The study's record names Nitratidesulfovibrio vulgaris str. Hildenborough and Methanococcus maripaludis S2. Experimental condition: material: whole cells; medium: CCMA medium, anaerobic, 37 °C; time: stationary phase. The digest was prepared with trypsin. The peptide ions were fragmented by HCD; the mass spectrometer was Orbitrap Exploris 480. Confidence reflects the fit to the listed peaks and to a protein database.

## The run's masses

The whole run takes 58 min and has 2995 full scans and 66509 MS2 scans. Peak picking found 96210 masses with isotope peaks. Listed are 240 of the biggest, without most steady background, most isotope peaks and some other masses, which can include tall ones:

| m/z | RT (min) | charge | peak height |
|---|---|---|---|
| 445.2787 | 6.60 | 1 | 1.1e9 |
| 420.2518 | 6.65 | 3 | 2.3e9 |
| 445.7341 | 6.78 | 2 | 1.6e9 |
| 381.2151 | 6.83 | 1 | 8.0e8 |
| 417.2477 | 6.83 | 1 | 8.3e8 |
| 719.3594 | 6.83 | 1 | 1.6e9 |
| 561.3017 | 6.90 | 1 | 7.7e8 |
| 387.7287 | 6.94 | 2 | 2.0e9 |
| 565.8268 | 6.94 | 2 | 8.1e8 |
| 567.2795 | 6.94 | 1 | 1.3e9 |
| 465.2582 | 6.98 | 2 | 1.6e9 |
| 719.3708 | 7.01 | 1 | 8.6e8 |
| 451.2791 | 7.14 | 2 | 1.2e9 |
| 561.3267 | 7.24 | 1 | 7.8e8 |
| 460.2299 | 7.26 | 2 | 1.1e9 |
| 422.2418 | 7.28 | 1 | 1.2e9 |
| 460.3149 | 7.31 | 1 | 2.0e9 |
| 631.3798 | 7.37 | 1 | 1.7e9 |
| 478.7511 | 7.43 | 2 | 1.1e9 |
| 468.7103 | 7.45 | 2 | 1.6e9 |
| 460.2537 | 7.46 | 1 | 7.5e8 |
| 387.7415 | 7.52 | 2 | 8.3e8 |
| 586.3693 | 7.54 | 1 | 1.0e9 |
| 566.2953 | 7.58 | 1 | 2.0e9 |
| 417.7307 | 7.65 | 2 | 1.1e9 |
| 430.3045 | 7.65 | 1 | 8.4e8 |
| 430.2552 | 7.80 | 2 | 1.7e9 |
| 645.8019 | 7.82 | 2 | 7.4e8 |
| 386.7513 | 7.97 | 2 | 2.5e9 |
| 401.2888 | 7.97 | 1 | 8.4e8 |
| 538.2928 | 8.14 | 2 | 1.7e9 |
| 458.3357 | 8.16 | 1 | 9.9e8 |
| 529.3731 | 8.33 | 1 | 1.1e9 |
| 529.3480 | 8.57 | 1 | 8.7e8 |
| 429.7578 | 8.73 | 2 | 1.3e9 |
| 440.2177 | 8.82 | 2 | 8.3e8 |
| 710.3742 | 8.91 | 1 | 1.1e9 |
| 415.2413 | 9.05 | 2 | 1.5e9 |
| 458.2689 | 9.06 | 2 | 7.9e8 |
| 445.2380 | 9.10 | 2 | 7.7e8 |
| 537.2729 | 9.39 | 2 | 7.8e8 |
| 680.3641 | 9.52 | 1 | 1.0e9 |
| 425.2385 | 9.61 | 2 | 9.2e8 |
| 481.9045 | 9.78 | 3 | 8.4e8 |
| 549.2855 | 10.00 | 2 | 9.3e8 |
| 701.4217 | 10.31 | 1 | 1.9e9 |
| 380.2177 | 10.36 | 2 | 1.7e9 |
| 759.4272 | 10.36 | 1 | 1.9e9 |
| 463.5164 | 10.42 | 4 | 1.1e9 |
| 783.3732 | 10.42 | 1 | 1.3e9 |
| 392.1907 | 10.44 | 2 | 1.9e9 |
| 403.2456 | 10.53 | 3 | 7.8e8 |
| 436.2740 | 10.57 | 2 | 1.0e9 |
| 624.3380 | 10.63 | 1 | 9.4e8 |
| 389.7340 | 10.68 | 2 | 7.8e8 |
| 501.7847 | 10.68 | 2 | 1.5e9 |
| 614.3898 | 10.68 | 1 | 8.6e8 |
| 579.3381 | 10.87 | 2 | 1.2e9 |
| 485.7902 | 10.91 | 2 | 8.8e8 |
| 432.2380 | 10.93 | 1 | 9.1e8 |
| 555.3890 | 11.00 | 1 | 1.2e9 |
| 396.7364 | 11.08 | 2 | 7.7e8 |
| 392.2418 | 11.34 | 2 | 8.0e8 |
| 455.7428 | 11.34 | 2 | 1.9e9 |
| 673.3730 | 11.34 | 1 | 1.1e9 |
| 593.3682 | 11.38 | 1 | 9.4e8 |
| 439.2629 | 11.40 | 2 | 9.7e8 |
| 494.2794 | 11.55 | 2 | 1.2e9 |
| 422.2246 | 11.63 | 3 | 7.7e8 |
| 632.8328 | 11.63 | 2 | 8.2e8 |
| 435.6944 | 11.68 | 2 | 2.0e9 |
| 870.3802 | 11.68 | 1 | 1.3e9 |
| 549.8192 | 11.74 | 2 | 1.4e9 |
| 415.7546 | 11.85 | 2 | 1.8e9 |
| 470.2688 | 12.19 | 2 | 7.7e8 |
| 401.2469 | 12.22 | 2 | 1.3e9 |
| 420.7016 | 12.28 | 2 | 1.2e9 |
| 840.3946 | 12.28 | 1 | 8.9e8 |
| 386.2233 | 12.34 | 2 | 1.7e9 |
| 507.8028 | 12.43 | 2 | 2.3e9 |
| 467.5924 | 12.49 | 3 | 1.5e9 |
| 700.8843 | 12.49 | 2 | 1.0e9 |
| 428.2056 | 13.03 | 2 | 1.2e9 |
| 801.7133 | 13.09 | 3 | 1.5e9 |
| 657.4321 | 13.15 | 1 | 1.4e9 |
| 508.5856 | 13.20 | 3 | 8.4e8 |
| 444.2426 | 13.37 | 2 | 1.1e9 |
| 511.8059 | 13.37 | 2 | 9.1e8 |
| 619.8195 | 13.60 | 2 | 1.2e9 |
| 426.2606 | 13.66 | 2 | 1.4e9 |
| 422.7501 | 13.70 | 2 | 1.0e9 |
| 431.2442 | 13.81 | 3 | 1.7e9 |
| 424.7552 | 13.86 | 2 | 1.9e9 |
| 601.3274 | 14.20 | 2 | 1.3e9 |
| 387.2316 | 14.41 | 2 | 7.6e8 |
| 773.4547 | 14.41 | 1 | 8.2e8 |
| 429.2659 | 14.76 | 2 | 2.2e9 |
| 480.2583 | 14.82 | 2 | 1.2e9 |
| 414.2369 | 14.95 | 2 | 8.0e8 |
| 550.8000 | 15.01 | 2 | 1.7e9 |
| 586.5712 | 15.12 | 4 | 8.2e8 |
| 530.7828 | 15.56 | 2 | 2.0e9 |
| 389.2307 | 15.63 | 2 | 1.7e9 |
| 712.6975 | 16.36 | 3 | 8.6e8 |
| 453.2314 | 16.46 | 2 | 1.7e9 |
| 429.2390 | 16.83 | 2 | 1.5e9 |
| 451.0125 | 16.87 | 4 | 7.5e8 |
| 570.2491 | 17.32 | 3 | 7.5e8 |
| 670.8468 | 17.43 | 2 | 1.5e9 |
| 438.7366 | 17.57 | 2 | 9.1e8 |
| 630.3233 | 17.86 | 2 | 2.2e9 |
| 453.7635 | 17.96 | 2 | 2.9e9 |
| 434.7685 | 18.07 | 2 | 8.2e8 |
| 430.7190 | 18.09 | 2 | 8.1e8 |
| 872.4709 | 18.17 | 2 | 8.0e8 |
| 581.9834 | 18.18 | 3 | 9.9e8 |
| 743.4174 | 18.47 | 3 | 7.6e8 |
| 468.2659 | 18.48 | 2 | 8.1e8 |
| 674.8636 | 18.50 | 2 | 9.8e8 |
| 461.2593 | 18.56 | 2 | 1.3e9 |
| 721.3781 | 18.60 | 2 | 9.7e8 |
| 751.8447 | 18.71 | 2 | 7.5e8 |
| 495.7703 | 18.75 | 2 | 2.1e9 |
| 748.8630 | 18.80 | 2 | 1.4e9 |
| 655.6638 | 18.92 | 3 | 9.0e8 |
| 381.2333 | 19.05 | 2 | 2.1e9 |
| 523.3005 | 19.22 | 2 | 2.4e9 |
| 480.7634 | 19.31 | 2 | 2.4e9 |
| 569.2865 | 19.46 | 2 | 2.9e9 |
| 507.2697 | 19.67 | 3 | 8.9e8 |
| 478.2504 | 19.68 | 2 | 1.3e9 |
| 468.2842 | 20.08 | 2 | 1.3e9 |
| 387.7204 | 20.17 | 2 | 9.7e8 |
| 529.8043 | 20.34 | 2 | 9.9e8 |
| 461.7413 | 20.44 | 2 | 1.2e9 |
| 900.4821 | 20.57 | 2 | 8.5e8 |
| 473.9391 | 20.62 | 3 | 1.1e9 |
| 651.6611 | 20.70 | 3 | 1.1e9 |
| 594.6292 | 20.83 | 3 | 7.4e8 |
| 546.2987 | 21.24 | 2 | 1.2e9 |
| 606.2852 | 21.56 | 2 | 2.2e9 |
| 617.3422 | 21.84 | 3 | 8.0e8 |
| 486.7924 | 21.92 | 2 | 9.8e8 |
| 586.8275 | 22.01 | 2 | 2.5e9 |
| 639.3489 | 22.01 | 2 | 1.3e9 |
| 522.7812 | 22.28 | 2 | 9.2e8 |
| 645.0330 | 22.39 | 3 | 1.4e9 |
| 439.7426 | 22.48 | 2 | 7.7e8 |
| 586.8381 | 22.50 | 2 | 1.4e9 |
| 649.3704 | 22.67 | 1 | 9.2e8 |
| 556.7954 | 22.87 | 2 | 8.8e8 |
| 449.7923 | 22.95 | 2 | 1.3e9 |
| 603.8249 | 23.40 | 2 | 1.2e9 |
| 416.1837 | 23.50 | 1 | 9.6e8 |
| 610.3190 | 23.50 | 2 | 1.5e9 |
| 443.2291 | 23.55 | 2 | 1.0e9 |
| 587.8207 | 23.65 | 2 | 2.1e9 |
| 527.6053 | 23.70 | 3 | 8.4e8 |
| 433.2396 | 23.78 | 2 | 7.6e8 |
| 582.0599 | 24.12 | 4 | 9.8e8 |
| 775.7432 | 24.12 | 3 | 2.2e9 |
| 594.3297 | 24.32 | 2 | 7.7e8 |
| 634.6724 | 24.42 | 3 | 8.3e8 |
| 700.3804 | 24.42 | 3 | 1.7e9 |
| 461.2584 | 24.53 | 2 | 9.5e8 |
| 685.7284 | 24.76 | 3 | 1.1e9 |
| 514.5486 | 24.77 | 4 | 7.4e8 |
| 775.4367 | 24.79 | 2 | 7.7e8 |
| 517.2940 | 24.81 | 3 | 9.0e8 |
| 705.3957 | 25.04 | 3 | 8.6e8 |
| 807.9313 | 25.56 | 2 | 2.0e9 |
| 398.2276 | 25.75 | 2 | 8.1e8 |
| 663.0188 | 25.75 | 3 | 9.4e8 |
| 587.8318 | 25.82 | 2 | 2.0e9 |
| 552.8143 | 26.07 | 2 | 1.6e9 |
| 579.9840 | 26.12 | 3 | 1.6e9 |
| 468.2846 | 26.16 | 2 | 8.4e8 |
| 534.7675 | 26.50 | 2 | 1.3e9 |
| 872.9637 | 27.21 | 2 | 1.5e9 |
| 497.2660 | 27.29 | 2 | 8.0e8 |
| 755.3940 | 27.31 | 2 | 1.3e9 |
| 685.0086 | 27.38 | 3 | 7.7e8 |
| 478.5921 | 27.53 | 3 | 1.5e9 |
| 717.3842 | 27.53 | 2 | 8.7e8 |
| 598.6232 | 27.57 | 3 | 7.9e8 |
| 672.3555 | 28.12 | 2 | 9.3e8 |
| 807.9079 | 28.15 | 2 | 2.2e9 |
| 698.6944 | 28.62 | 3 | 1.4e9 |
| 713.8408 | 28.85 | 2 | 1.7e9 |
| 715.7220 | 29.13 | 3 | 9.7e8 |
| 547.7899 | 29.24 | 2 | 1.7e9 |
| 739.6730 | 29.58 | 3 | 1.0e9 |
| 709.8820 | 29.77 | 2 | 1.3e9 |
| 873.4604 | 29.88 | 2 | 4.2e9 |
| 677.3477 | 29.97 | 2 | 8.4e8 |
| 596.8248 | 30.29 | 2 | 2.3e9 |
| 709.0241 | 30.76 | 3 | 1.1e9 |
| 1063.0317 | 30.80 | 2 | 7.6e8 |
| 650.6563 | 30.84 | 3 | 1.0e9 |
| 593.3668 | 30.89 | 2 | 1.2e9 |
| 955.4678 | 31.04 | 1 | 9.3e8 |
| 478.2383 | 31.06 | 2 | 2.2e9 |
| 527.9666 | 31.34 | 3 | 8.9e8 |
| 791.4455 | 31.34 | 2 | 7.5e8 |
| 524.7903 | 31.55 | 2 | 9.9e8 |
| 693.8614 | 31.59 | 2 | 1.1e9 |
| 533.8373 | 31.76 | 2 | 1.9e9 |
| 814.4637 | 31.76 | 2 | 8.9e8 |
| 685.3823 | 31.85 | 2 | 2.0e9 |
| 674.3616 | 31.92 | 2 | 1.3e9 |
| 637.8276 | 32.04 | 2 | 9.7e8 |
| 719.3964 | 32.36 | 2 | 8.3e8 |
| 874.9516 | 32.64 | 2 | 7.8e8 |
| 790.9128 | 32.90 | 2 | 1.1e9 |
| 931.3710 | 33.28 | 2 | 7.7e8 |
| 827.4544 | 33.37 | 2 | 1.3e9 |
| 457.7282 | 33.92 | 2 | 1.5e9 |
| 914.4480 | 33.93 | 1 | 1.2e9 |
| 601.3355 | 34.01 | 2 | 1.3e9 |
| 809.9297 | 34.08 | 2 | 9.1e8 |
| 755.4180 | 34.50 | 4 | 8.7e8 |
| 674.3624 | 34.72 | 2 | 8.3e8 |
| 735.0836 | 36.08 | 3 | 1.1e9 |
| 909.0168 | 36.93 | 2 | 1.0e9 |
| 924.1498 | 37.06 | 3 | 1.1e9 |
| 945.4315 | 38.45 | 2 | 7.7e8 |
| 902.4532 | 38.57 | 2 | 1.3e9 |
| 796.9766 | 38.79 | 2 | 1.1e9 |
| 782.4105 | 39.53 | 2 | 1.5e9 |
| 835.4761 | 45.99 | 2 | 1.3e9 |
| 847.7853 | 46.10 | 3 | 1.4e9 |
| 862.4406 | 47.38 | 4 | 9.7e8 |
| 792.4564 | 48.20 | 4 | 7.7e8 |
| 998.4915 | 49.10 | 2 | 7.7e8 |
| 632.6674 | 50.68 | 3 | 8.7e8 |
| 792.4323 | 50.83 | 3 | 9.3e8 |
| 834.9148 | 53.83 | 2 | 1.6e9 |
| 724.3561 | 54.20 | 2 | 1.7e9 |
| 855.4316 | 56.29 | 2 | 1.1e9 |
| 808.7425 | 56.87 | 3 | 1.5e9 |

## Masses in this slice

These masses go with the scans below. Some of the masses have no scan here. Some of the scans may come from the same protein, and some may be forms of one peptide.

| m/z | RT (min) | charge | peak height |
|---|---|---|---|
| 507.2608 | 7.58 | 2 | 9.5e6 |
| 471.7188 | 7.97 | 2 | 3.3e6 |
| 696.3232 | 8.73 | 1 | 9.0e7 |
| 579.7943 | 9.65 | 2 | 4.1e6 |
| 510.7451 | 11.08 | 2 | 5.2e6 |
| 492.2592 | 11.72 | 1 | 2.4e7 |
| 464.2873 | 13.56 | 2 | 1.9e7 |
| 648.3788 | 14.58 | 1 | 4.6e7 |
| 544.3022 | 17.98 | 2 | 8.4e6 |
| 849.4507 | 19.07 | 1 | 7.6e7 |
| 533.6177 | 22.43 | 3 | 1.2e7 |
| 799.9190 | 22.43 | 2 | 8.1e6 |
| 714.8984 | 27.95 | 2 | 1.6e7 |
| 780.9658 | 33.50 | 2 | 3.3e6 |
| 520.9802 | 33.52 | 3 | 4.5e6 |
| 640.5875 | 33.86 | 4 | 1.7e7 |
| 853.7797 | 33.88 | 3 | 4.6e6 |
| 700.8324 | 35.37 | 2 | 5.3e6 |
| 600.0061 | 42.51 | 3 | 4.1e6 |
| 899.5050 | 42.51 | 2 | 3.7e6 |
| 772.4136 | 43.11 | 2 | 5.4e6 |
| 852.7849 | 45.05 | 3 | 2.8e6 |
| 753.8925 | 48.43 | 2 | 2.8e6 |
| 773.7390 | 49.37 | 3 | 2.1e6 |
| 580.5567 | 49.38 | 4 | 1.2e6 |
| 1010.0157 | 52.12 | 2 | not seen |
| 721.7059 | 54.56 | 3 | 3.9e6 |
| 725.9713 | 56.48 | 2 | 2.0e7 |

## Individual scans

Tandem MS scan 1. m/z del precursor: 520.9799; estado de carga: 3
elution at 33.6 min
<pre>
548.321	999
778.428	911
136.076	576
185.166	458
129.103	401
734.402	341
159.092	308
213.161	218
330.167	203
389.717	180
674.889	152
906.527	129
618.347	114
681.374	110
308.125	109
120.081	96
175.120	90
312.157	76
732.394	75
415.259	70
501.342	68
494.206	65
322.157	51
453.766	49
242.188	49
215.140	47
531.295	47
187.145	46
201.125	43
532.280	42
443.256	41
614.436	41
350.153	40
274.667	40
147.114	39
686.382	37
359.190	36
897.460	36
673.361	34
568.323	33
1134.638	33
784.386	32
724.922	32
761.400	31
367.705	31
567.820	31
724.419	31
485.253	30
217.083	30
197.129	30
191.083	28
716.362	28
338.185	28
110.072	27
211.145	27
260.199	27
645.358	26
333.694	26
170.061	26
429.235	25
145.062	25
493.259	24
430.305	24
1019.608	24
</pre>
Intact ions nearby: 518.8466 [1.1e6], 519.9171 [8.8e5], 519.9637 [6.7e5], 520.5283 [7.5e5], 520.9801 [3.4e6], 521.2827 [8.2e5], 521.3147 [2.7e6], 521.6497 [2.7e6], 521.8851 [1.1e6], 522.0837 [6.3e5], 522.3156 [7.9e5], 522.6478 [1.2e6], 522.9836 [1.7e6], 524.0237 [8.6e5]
Peak annotations: 175.120 y1 | 338.185 y2 | 485.253 y3 | 681.374 y5 | 778.428 y6 | 389.717 y6²⁺ | 906.527 y7 | 453.766 y7²⁺ | 1019.608 y8 | 1134.638 y9 | 567.820 y9²⁺ | 618.347 y10²⁺ | 674.889 y11²⁺ | 724.419 y12²⁺ | 213.161 b2 | 761.400 y6-NH3 | 185.166 a2 | 187.145 int(IT-CO) | 197.129 int(PV) | 215.140 int(IT) | 217.083 int(TD) | 242.188 int(IK) | 312.157 int(ITD-H2O) | 330.167 int(ITD) | 429.235 int(VITD) | 443.256 int(ITDI) | 120.081 imm(F) | 136.076 imm(Y) | 568.323 y9²⁺ iso1 | 724.922 y12²⁺ iso1
Candidates, best first: {"LVITDIKPPVFYR": 0.99}

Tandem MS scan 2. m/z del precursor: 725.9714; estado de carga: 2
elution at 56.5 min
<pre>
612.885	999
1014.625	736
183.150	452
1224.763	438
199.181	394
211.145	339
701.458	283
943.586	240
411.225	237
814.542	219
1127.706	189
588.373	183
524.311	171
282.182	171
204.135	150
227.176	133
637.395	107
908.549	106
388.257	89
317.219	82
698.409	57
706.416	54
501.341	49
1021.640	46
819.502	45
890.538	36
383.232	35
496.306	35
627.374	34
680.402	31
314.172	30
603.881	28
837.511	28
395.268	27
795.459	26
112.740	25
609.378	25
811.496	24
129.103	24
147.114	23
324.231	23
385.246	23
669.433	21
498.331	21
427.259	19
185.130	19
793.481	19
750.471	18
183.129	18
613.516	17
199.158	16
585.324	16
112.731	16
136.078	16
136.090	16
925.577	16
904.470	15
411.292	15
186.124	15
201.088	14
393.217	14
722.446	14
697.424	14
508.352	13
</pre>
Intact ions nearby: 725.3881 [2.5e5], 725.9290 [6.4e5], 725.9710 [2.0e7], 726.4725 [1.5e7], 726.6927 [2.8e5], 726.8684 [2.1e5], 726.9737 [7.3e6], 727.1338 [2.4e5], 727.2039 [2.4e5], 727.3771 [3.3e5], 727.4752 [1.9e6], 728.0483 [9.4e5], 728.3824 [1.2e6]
Peak annotations: 147.114 y1 | 204.135 y2 | 317.219 y3 | 388.257 y4 | 501.341 y5 | 588.373 y6 | 701.458 y7 | 814.542 y8 | 943.586 y9 | 1014.625 y10 | 1127.706 y11 | 1224.763 y12 | 612.885 y12²⁺ | 669.433 y13²⁺ | 227.176 b2 | 324.231 b3 | 508.352 b5 | 637.395 b6 | 129.103 y1-H2O | 186.124 y2-H2O | 925.577 y9-H2O | 603.881 y12-H2O²⁺ | 199.181 a2 | 183.150 int(IP-CO) | 185.130 int(LA) | 201.088 int(AE) | 211.145 int(IP) | 282.182 int(PLA) | 314.172 int(LAE) | 385.246 int(ISLA) | 395.268 int(IPLA) | 411.225 int(PLAE) | 427.259 int(LAEI) | 524.311 int(PLAEI)
Candidates, best first: {"IIPLAEIISLAIGK": 0.99}

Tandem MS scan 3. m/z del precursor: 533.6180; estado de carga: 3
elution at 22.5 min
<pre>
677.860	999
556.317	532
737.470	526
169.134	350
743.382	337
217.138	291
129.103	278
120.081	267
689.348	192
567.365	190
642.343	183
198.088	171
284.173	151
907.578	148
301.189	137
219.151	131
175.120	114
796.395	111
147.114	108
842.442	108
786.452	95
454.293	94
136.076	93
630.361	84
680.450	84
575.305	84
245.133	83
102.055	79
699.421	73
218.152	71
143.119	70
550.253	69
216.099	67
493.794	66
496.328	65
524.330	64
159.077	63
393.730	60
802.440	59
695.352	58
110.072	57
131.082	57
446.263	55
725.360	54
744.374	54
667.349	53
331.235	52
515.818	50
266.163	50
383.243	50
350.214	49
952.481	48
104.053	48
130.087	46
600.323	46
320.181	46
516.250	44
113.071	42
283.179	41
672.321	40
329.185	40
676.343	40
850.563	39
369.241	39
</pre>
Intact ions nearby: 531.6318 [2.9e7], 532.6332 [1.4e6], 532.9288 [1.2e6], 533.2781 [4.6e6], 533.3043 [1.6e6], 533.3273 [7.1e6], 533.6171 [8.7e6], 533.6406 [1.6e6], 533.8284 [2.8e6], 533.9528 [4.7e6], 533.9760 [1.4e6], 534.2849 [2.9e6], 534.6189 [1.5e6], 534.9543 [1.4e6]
Peak annotations: 175.120 y1 | 630.361 y6 | 842.442 y8 | 556.317 y10²⁺ | 642.343 y12²⁺ | 677.860 y13²⁺ | 743.382 y14²⁺ | 245.133 b2 | 217.138 a2 | 102.055 imm(E) | 104.053 imm(M)
Candidates, best first: {"LMAGDLRPDAGEVVR": 0.99}

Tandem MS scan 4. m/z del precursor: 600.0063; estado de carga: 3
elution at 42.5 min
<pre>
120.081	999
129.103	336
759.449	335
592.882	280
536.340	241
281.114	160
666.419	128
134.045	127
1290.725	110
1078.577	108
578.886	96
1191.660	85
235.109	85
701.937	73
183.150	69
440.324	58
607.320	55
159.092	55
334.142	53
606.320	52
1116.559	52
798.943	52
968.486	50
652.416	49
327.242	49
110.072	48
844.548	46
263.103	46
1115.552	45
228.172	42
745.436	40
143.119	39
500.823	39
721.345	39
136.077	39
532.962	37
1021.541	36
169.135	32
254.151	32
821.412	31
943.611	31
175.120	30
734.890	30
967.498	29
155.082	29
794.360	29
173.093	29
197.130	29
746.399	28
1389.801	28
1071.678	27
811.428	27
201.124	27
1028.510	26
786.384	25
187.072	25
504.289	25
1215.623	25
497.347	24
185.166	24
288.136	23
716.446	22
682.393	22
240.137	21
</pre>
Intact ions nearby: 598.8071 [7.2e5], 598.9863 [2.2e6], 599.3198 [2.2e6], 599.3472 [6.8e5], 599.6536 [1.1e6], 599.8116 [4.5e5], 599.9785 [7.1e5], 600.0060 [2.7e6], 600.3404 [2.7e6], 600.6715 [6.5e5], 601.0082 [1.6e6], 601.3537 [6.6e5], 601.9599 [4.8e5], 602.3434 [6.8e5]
Peak annotations: 134.045 y1 | 281.114 y2 | 228.172 b2 | 327.242 b3 | 440.324 b4 | 497.347 b5 | 844.548 b8 | 943.611 b9 | 500.823 b10²⁺ | 1071.678 b11 | 536.340 b11²⁺ | 592.882 b12²⁺ | 666.419 b13²⁺ | 701.937 b14²⁺ | 759.449 b15²⁺ | 263.103 y2-H2O | 155.082 int(GP) | 187.072 int(AD) | 334.142 int(FAD) | 110.072 imm(H) | 120.081 imm(F)
Candidates, best first: {"KVVLGPLHVGALFADFD": 0.99}

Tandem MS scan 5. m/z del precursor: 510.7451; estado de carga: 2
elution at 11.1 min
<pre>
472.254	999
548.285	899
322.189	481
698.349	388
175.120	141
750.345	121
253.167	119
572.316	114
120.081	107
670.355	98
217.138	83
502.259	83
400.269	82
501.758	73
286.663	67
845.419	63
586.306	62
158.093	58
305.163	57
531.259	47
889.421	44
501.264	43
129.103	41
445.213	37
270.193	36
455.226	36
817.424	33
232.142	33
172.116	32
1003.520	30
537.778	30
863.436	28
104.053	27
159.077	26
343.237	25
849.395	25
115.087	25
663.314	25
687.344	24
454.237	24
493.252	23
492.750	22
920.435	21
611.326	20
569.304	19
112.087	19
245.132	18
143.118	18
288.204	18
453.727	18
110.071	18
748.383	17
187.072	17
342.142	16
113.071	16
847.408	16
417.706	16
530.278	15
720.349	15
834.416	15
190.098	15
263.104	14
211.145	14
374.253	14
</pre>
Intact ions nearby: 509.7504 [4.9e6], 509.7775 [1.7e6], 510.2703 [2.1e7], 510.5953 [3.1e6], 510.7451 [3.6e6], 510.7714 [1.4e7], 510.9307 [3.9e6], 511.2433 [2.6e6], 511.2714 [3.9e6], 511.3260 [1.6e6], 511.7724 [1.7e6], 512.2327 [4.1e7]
Peak annotations: 175.120 y1 | 232.142 y2 | 572.316 y5 | 286.663 y5²⁺ | 687.344 y6 | 834.416 y7 | 417.706 y7²⁺ | 187.072 b2 | 158.093 y1-NH3 | 159.077 a2 | 112.087 imm(R-NH3) | 120.081 imm(F)
Candidates, best first: {"DAFDPKDGR": 0.90}

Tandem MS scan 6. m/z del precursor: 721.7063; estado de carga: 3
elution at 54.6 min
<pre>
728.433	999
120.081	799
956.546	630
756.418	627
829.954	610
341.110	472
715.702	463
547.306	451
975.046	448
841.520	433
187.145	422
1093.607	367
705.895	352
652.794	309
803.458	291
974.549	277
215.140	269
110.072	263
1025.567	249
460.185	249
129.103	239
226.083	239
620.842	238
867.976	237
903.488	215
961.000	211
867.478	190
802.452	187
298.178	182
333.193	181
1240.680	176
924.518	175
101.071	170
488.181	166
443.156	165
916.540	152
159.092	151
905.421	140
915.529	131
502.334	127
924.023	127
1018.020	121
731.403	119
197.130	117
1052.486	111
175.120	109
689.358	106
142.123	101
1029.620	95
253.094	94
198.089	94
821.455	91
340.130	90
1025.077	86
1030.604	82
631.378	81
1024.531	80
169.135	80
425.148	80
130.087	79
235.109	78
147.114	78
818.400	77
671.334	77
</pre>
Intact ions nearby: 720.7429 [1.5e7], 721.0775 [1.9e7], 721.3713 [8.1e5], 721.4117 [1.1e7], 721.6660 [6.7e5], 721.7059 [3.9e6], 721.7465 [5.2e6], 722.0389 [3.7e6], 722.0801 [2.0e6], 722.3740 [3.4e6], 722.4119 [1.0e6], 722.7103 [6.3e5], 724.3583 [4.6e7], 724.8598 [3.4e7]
Peak annotations: 175.120 y1 | 502.334 y4 | 631.378 y5 | 728.433 y6 | 841.520 y7 | 956.546 y8 | 1093.607 y9 | 547.306 y9²⁺ | 1240.680 y10 | 620.842 y10²⁺ | 705.895 y12²⁺ | 756.418 y13²⁺ | 829.954 y14²⁺ | 903.488 y15²⁺ | 961.000 y16²⁺ | 1018.020 y17²⁺ | 226.083 b2-NH3 | 340.130 b3-H2O | 341.110 b3-NH3 | 488.181 b4-NH3 | 905.421 b8-H2O | 1052.486 b9-H2O | 652.794 b11-H2O²⁺ | 101.071 a1 | 715.702 p-H2O³⁺ | 187.145 int(LT-CO) | 197.130 int(LT-H2O) | 215.140 int(LT) | 253.094 int(HD) | 110.072 imm(H) | 120.081 imm(F)
Candidates, best first: {"QNDFFTGLFHDLPELLTR": 0.99}

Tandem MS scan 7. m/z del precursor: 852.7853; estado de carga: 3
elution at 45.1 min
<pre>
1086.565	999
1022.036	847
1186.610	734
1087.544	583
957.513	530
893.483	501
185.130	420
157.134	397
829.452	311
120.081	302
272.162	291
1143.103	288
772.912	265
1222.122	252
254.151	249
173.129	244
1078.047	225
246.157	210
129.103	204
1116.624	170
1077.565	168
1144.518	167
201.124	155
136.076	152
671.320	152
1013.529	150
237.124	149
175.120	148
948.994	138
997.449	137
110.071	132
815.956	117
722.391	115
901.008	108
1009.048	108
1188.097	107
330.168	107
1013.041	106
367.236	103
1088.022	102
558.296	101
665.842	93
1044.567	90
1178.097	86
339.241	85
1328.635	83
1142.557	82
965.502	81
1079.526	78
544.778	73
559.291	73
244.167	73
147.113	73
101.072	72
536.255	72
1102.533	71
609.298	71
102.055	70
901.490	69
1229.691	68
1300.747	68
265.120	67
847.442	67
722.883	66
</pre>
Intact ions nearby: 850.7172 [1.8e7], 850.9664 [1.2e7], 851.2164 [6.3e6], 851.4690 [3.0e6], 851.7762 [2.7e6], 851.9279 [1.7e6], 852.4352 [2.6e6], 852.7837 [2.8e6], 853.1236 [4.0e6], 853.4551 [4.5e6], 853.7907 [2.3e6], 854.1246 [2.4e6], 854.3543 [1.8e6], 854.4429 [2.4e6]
Peak annotations: 175.120 y1 | 246.157 y2 | 544.778 y8²⁺ | 609.298 y9²⁺ | 665.842 y10²⁺ | 722.391 y11²⁺ | 772.912 y12²⁺ | 829.452 y13²⁺ | 893.483 y14²⁺ | 957.513 y15²⁺ | 1022.036 y16²⁺ | 1086.565 y17²⁺ | 1143.103 y18²⁺ | 1186.610 y19²⁺ | 1222.122 y20²⁺ | 185.130 b2 | 272.162 b3 | 948.994 y15-NH3²⁺ | 1013.041 y16-H2O²⁺ | 1013.529 y16-NH3²⁺ | 1078.047 y17-NH3²⁺ | 1178.097 y19-NH3²⁺ | 254.151 b3-H2O | 367.236 b4-H2O | 157.134 a2 | 244.167 a3 | 173.129 int(SL-CO) | 201.124 int(SL) | 330.168 int(SLE) | 101.072 imm(Q) | 102.055 imm(E)
Candidates, best first: {"LASLEEQQLTLLERWEELEAR": 0.99}
Likely co-fragmented peptide: HGIDFTPNDFIAIGTDVLKVEQK [z=3] - 147.113 y1 | 671.320 b6 | 997.449 b9 | 1144.518 b10 | 1300.747 y12 | 1328.635 b12

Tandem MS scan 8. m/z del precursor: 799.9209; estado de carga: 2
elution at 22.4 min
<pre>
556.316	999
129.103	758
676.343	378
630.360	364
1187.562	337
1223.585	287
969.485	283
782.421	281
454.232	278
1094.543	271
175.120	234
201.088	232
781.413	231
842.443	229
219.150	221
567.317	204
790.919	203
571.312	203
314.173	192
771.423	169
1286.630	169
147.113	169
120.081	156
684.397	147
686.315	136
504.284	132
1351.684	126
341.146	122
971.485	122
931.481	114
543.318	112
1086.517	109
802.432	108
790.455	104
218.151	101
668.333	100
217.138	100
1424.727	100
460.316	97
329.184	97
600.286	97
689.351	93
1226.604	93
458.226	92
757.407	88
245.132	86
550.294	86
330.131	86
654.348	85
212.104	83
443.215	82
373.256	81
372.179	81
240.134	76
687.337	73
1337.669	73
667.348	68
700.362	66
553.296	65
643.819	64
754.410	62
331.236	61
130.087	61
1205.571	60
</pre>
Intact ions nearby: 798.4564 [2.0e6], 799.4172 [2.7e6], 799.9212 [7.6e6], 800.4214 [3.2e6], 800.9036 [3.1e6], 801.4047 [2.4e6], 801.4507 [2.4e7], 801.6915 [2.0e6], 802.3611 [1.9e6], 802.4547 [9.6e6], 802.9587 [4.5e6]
Peak annotations: 147.113 y1 | 218.151 y2 | 331.236 y3 | 689.351 y6 | 802.432 y7 | 931.481 y8 | 1094.543 y9 | 1223.585 y10 | 1351.684 y11 | 676.343 y11²⁺ | 504.284 b4 | 667.348 b5 | 129.103 y1-H2O | 130.087 y1-NH3 | 1205.571 y10-H2O | 219.150 a2 | 120.081 imm(F)
Candidates, best first: {"FVKEYELNEDLAK with an M+1 precursor": 0.90}

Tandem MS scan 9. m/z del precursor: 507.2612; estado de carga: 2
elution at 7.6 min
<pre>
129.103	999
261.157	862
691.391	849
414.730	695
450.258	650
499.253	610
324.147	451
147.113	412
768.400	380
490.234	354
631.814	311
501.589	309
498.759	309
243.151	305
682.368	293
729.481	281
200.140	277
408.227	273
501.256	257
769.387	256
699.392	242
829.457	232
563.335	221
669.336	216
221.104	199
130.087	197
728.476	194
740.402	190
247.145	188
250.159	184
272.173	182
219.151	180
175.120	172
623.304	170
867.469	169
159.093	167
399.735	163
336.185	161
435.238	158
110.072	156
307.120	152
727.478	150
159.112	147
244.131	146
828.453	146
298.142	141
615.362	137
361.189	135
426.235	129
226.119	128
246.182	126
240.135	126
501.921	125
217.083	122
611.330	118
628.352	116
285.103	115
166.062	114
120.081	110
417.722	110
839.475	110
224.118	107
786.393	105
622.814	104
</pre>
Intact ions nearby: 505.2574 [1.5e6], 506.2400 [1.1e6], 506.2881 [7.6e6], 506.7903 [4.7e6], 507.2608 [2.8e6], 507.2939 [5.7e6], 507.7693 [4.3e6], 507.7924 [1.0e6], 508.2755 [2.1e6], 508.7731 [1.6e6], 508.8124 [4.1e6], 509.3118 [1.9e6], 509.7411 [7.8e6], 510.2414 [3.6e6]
Peak annotations: 175.120 y1 | 272.173 y2 | 243.151 y4²⁺ | 336.185 y6²⁺ | 786.393 y7 | 200.140 a2
Candidates, best first: {"NIDADGRPR": 0.70}

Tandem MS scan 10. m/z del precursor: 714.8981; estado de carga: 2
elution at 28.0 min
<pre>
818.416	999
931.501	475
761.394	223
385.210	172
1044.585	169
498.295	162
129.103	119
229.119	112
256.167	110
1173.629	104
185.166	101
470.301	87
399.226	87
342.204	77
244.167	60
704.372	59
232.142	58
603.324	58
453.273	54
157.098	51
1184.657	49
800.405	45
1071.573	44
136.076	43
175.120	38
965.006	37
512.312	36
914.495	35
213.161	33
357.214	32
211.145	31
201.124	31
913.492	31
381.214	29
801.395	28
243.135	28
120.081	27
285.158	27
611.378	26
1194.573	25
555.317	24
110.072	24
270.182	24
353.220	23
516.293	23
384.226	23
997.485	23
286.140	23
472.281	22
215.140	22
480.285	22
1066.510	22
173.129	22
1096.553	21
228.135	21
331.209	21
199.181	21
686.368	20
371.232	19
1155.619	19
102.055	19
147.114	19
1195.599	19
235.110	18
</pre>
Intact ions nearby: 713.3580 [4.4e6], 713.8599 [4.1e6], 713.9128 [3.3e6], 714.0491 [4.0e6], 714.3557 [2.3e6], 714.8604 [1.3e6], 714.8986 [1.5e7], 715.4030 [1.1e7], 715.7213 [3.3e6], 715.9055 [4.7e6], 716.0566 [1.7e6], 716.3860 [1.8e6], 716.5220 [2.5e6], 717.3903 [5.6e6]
Peak annotations: 175.120 y1 | 232.142 y2 | 331.209 y3 | 516.293 y5 | 603.324 y6 | 704.372 y7 | 761.394 y8 | 818.416 y9 | 931.501 y10 | 1044.585 y11 | 1173.629 y12 | 157.098 b2 | 256.167 b3 | 385.210 b4 | 498.295 b5 | 611.378 b6 | 686.368 y7-H2O | 800.405 y9-H2O | 801.395 y9-NH3 | 1155.619 y12-H2O | 480.285 b5-H2O | 129.103 a2 | 357.214 a4 | 470.301 a5 | 201.124 int(VE-CO) | 215.140 int(EL-CO) | 228.135 int(IGG) | 229.119 int(VE) | 243.135 int(EL) | 285.158 int(NAV) | 342.204 int(VEL) | 102.055 imm(E)
Candidates, best first: {"GVVELIGGTSNAVGR": 0.99}

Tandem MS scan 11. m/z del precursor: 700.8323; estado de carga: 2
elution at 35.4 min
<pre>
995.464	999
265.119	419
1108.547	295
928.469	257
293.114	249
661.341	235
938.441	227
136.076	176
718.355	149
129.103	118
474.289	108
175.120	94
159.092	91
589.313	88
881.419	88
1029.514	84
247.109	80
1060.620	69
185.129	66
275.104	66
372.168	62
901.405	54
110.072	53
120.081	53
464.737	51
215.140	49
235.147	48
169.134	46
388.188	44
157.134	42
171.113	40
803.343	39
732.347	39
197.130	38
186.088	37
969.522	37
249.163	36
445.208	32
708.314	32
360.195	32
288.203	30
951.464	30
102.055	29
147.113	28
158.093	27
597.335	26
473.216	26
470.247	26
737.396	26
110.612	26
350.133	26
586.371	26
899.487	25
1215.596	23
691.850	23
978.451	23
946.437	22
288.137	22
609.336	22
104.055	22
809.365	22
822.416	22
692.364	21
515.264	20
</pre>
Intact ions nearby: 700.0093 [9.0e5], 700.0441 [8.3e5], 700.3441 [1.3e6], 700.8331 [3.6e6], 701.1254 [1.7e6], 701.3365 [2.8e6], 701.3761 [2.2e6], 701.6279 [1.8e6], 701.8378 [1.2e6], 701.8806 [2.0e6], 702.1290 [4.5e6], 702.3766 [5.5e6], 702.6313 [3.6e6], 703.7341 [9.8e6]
Peak annotations: 175.120 y1 | 288.203 y2 | 474.289 y3 | 589.313 y4 | 718.355 y5 | 881.419 y6 | 938.441 y7 | 995.464 y8 | 1108.547 y9 | 293.114 b2 | 158.093 y1-NH3 | 275.104 b2-H2O | 388.188 b3-H2O | 445.208 b4-H2O | 102.055 a1 | 265.119 a2 | 171.113 int(IG) | 136.076 imm(Y) | 159.092 imm(W)
Candidates, best first: {"EYIGGYEDWLR": 0.99}

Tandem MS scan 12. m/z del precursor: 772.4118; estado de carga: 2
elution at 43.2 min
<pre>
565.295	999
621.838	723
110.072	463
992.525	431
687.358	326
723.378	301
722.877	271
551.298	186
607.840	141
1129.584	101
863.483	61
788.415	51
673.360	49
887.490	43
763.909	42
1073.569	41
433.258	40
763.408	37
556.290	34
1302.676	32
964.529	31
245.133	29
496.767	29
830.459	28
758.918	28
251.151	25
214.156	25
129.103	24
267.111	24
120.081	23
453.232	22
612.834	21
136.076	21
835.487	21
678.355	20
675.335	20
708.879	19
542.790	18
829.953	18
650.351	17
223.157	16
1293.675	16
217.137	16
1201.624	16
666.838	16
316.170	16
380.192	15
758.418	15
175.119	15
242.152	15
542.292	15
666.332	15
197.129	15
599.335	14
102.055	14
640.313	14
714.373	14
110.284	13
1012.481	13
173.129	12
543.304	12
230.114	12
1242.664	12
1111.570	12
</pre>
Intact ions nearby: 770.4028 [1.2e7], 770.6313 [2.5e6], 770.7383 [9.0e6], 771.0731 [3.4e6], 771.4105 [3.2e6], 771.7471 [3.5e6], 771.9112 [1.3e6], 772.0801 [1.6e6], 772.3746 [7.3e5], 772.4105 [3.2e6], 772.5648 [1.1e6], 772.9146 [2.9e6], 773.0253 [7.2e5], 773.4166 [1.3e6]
Peak annotations: 175.119 y1 | 675.335 y5 | 788.415 y6 | 887.490 y7 | 1073.569 y8 | 1201.624 y9 | 1302.676 y10 | 242.152 b2 | 640.313 b5-NH3 | 214.156 a2 | 763.408 p-H2O²⁺ | 763.909 p-NH3²⁺ | 102.055 imm(E)
Candidates, best first: {"QLTQWVLEELER": 0.90}

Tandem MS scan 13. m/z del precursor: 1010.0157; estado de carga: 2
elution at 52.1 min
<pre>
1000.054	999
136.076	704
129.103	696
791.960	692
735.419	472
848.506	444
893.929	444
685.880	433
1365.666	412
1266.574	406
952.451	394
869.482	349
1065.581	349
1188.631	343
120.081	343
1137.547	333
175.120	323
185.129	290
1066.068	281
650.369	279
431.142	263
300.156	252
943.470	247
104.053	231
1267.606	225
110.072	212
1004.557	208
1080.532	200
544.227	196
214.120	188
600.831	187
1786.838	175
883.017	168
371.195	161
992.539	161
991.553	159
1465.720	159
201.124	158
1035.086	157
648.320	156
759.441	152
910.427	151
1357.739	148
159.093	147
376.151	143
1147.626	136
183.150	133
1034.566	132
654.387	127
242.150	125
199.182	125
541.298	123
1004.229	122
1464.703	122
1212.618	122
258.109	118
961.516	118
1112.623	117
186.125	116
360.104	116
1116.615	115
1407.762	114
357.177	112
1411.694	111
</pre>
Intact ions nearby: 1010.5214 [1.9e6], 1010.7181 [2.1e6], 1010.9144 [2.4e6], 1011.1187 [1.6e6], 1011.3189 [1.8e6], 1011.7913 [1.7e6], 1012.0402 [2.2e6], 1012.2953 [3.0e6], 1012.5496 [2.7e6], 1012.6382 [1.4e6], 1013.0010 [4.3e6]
Peak annotations: 175.120 y1 | 648.320 y4 | 910.427 y6 | 1080.532 y8 | 1137.547 y9 | 1266.574 y10 | 1365.666 y11 | 1464.703 y12 | 185.129 b2 | 654.387 b7 | 242.150 int(ALG) | 258.109 int(GEA) | 300.156 int(LGE) | 357.177 int(GEAV) | 371.195 int(ALGE) | 120.081 imm(F) | 136.076 imm(Y)
Candidates, best first: {"LALGEAVVEGGIFDYFYR": 0.99}

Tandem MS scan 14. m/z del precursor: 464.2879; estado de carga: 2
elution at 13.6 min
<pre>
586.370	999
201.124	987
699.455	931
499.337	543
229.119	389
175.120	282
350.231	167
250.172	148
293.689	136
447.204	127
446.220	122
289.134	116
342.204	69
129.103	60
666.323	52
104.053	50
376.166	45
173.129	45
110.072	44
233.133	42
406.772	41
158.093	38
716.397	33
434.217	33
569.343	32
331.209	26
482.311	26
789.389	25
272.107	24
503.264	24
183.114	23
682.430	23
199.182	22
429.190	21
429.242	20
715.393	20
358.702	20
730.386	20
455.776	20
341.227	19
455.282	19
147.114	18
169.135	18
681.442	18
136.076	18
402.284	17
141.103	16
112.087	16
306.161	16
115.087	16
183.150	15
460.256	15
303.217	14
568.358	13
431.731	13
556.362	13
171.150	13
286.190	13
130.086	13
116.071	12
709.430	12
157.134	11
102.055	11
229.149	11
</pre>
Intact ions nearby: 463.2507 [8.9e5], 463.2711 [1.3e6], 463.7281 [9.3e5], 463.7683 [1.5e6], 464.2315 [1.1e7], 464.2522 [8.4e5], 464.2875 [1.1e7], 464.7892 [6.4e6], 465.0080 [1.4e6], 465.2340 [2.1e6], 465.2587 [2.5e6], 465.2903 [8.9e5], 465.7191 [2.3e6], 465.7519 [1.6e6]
Peak annotations: 175.120 y1 | 303.217 y2 | 402.284 y3 | 499.337 y4 | 250.172 y4²⁺ | 586.370 y5 | 293.689 y5²⁺ | 699.455 y6 | 350.231 y6²⁺ | 406.772 y7²⁺ | 229.119 b2 | 342.204 b3 | 158.093 y1-NH3 | 286.190 y2-NH3 | 482.311 y4-NH3 | 568.358 y5-H2O | 569.343 y5-NH3 | 681.442 y6-H2O | 682.430 y6-NH3 | 341.227 y6-H2O²⁺ | 201.124 a2 | 455.282 p-H2O²⁺ | 455.776 p-NH3²⁺ | 112.087 imm(R-NH3)
Candidates, best first: {"DIISPVKR": 0.98}

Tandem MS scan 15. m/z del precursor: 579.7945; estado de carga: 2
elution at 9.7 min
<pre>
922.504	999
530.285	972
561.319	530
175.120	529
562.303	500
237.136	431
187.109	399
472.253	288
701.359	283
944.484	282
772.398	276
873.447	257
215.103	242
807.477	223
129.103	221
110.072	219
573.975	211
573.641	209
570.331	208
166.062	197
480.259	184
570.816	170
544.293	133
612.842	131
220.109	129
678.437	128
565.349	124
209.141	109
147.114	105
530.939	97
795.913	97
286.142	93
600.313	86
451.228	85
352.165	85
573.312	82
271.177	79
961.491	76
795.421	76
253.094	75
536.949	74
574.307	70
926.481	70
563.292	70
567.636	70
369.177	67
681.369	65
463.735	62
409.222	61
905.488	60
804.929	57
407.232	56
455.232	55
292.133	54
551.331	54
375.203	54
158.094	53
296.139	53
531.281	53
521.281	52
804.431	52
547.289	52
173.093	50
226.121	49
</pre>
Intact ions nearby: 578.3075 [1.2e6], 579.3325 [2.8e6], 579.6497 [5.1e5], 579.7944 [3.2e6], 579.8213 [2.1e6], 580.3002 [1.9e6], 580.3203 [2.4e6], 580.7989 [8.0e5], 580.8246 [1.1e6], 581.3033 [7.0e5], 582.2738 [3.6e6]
Peak annotations: 175.120 y1 | 375.203 y3 | 472.253 y4 | 600.313 y5 | 701.359 y6 | 772.398 y7 | 873.447 y8 | 944.484 y9 | 215.103 b2 | 286.142 b3 | 158.094 y1-NH3 | 926.481 y9-H2O | 463.735 y9-H2O²⁺ | 369.177 b4-H2O | 187.109 a2
Candidates, best first: {"DVATATQPAER": 0.99}

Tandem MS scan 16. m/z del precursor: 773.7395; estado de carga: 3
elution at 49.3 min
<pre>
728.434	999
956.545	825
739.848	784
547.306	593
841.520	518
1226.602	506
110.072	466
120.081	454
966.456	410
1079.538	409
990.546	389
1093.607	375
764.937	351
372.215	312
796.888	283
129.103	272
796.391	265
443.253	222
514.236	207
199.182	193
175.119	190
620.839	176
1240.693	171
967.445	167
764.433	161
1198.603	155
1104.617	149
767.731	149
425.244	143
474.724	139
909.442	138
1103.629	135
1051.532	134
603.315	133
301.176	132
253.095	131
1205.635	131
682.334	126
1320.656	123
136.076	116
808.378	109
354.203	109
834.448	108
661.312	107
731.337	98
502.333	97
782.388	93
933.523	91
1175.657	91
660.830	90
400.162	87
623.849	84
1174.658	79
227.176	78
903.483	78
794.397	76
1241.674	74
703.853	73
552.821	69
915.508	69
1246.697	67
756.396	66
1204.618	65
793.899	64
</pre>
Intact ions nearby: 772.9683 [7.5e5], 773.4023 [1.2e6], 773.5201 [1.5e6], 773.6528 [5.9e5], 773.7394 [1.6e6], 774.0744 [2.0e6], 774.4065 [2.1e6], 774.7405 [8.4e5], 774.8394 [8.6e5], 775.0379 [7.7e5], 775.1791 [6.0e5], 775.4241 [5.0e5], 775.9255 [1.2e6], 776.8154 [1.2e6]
Relative to scan 6, this peptide measures about 156.10 Da heavier. Recurring here: scan 6's y4, y6, y7, y8, y9, y9²⁺, y10²⁺ and y15²⁺.
Peak annotations: 175.119 y1 | 502.333 y4 | 728.434 y6 | 841.520 y7 | 956.545 y8 | 1093.607 y9 | 547.306 y9²⁺ | 620.839 y10²⁺ | 903.483 y15²⁺ | 514.236 b4 | 661.312 b5 | 808.378 b6 | 966.456 b8 | 1079.538 b9 | 1226.602 b10 | 682.334 b11²⁺ | 739.848 b12²⁺ | 796.391 b13²⁺ | 909.442 b15²⁺ | 474.724 b8-H2O²⁺ | 731.337 b12-NH3²⁺ | 1051.532 a9 | 1198.603 a10 | 767.731 p-H2O³⁺ | 199.182 int(LL-CO) | 227.176 int(LL) | 253.095 int(HD) | 400.162 int(FHD) | 110.072 imm(H) | 120.081 imm(F) | 796.888 b13²⁺ iso1
Candidates, best first: {"RQNDFFTGLFHDLPELLTR": 0.99}

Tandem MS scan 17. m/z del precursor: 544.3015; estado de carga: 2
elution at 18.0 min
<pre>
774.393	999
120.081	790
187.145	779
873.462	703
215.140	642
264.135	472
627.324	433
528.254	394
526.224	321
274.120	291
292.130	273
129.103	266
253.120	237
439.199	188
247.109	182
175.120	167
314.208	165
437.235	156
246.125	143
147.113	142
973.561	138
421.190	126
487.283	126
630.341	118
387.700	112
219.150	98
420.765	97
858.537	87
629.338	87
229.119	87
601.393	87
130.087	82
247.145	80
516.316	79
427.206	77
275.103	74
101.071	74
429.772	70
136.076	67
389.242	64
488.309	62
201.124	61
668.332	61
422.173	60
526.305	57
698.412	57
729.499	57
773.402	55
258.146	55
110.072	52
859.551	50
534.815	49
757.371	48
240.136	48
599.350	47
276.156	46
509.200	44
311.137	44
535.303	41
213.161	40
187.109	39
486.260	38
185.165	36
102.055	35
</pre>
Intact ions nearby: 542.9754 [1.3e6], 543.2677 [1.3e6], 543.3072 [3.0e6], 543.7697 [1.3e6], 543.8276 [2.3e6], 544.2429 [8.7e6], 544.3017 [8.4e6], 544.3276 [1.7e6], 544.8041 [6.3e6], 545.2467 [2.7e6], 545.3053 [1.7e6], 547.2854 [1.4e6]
Peak annotations: 175.120 y1 | 427.206 y3 | 528.254 y4 | 627.324 y5 | 774.393 y6 | 387.700 y6²⁺ | 873.462 y7 | 437.235 y7²⁺ | 215.140 b2 | 314.208 b3 | 757.371 y6-NH3 | 187.145 a2 | 185.165 int(LV-CO) | 201.124 int(VT) | 213.161 int(LV) | 219.150 int(VF-CO) | 247.145 int(VF) | 110.072 imm(H) | 120.081 imm(F)
Candidates, best first: {"TLVFVTHDR": 0.99}
Likely co-fragmented peptide: IDEKLVLEK [z=2] - 147.113 y1 | 229.119 b2 | 276.156 y2 | 389.242 y3 | 486.260 b4 | 488.309 y4 | 601.393 y5 | 698.412 b6 | 858.537 y7 | 973.561 y8

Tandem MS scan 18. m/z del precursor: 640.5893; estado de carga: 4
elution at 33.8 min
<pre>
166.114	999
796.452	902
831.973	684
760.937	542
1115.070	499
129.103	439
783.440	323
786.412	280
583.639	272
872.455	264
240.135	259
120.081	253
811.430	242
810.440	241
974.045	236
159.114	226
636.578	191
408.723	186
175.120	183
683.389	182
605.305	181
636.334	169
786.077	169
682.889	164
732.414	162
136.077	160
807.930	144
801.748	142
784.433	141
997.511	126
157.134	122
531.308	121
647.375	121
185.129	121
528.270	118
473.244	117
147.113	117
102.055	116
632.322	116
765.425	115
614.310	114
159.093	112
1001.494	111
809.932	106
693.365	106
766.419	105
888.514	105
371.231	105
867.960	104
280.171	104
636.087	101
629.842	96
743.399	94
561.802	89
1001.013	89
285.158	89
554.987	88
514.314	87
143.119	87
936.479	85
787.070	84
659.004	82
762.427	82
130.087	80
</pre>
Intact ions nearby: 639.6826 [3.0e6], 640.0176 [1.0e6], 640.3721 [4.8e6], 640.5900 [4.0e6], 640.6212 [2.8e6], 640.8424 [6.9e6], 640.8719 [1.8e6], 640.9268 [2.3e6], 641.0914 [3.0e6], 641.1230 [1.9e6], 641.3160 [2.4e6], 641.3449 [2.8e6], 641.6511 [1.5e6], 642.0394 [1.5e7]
Peak annotations: 175.120 y1 | 166.114 y2²⁺ | 280.171 y4²⁺ | 408.723 y6²⁺ | 473.244 y7²⁺ | 583.639 y13³⁺ | 659.004 y15³⁺ | 561.802 y17⁴⁺ | 811.430 b7 | 807.930 b13²⁺ | 872.455 b14²⁺ | 936.479 b15²⁺ | 1001.013 b16²⁺ | 1115.070 b18²⁺ | 159.114 a2 | 783.440 a7 | 636.087 p-H2O⁴⁺ | 636.334 p-NH3⁴⁺ | 102.055 imm(E) | 136.077 imm(Y)
Candidates, best first: {"SVERLPELIREYEEQELDRR": 0.90}

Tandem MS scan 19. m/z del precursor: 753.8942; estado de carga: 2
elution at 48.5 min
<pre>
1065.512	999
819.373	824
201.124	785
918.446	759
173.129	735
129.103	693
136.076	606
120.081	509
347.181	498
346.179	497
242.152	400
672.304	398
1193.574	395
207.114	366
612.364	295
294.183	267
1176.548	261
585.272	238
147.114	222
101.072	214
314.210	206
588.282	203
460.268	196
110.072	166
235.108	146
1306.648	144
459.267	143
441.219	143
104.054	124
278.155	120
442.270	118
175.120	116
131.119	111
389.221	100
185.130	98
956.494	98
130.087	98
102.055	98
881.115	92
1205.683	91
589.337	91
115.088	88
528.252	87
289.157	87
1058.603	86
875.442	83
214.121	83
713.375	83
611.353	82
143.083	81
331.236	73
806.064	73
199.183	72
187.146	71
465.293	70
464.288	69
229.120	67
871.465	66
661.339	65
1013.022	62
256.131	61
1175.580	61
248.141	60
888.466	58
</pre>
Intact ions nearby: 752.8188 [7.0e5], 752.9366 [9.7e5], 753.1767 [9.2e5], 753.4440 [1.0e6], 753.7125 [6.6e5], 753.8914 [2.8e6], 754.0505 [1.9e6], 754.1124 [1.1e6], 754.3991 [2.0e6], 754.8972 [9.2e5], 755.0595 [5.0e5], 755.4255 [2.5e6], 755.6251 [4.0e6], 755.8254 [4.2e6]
Peak annotations: 147.114 y1 | 278.155 y2 | 441.219 y3 | 528.252 y4 | 585.272 y5 | 672.304 y6 | 819.373 y7 | 918.446 y8 | 1065.512 y9 | 1193.574 y10 | 1306.648 y11 | 201.124 b2 | 314.210 b3 | 442.270 b4 | 589.337 b5 | 129.103 y1-H2O | 130.087 y1-NH3 | 1176.548 y10-NH3 | 588.282 y10-H2O²⁺ | 173.129 a2 | 207.114 int(FS-CO) | 235.108 int(FS) | 242.152 int(LQ) | 389.221 int(LQF) | 101.072 imm(Q) | 104.054 imm(M) | 120.081 imm(F) | 136.076 imm(Y)
Candidates, best first: {"SLLQFVFSGSYMK": 0.99}

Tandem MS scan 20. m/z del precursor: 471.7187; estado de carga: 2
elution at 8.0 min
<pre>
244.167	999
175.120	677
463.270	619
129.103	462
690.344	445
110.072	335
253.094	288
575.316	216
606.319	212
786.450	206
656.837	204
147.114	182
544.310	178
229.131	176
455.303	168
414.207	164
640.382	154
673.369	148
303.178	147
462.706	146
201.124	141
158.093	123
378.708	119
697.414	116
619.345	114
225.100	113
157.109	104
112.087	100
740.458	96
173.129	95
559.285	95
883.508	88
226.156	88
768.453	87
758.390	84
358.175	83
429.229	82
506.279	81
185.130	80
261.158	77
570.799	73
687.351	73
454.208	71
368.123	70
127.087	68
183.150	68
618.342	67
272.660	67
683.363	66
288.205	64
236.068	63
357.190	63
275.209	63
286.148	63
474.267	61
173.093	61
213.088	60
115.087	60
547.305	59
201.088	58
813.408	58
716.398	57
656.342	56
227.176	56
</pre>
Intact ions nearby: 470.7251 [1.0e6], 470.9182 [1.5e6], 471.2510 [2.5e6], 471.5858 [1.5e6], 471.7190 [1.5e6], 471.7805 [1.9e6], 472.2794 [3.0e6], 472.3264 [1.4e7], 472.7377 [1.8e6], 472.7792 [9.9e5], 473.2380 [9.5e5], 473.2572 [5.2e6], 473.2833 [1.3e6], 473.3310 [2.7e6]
Peak annotations: 175.120 y1 | 474.267 y4 | 575.316 y5 | 690.344 y6 | 414.207 y7²⁺ | 253.094 b2 | 368.123 b3 | 157.109 y1-H2O | 158.093 y1-NH3 | 225.100 a2 | 110.072 imm(H) | 112.087 imm(R-NH3)
Candidates, best first: {"DHDTLADR": 0.99}
Likely co-fragmented peptide: RLVAAEGAR [z=2] - 303.178 y3 | 640.382 b6 | 673.369 y7 | 786.450 y8

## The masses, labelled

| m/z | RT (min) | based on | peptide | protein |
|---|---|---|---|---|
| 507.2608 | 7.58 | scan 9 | NIDADGRPR (uncertain) | PHP domain protein (Q6M123), if the peptide is right |
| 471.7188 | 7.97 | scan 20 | DHDTLADR | HD domain-containing protein (Q728T5) |
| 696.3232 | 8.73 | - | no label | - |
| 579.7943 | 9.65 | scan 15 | DVATATQPAER | uup |
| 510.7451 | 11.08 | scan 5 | DAFDPKDGR | HD domain-containing protein (Q728T5) |
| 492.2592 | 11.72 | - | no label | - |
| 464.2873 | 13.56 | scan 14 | DIISPVKR | HD domain-containing protein (Q728T5) |
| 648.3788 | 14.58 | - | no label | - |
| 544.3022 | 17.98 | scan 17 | TLVFVTHDR | uup |
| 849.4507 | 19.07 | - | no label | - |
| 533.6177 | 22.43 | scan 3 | LMAGDLRPDAGEVVR | uup |
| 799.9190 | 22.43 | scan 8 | FVKEYELNEDLAK with an M+1 precursor | gatE |
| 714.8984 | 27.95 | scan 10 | GVVELIGGTSNAVGR | HD domain-containing protein (Q728T5) |
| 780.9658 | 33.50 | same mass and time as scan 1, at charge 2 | LVITDIKPPVFYR | HD domain-containing protein (Q728T5) |
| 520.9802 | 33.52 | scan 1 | LVITDIKPPVFYR | HD domain-containing protein (Q728T5) |
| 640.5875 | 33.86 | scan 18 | SVERLPELIREYEEQELDRR | HD domain-containing protein (Q728T5) |
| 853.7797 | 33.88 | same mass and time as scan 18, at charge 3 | SVERLPELIREYEEQELDRR | HD domain-containing protein (Q728T5) |
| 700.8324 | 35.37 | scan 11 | EYIGGYEDWLR | uup |
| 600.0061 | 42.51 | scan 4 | KVVLGPLHVGALFADFD | HD domain-containing protein (Q728T5) |
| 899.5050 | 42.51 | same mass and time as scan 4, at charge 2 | KVVLGPLHVGALFADFD | HD domain-containing protein (Q728T5) |
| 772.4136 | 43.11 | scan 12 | QLTQWVLEELER | HD domain-containing protein (Q728T5) |
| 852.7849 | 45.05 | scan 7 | LASLEEQQLTLLERWEELEAR | uup |
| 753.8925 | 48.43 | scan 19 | SLLQFVFSGSYMK | HD domain-containing protein (Q728T5) |
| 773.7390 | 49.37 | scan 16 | RQNDFFTGLFHDLPELLTR | HD domain-containing protein (Q728T5) |
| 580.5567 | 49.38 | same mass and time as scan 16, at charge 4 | RQNDFFTGLFHDLPELLTR | HD domain-containing protein (Q728T5) |
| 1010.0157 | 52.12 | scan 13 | LALGEAVVEGGIFDYFYR | HD domain-containing protein (Q728T5) |
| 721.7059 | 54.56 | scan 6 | QNDFFTGLFHDLPELLTR | HD domain-containing protein (Q728T5) |
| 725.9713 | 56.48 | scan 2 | IIPLAEIISLAIGK | PHP domain protein (Q6M123) |

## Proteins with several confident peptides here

- Scans 1, 4, 5, 6, 10, 12, 13, 14, 16, 18, 19 and 20: 12 peptides of HD domain-containing protein (DVU_2517, Q728T5, Nitratidesulfovibrio vulgaris). These scans cover residues 7-19, 60-90, 100-111, 132-139, 185-199, 249-295, 349-357 and 397-413 of its 413 residues.
- Scans 3, 7, 11, 15 and 17: 5 peptides of ATP-binding protein Uup (uup, Q72AL3, Nitratidesulfovibrio vulgaris). These scans cover residues 48-62, 198-206, 512-522, 536-546 and 612-632 of its 641 residues.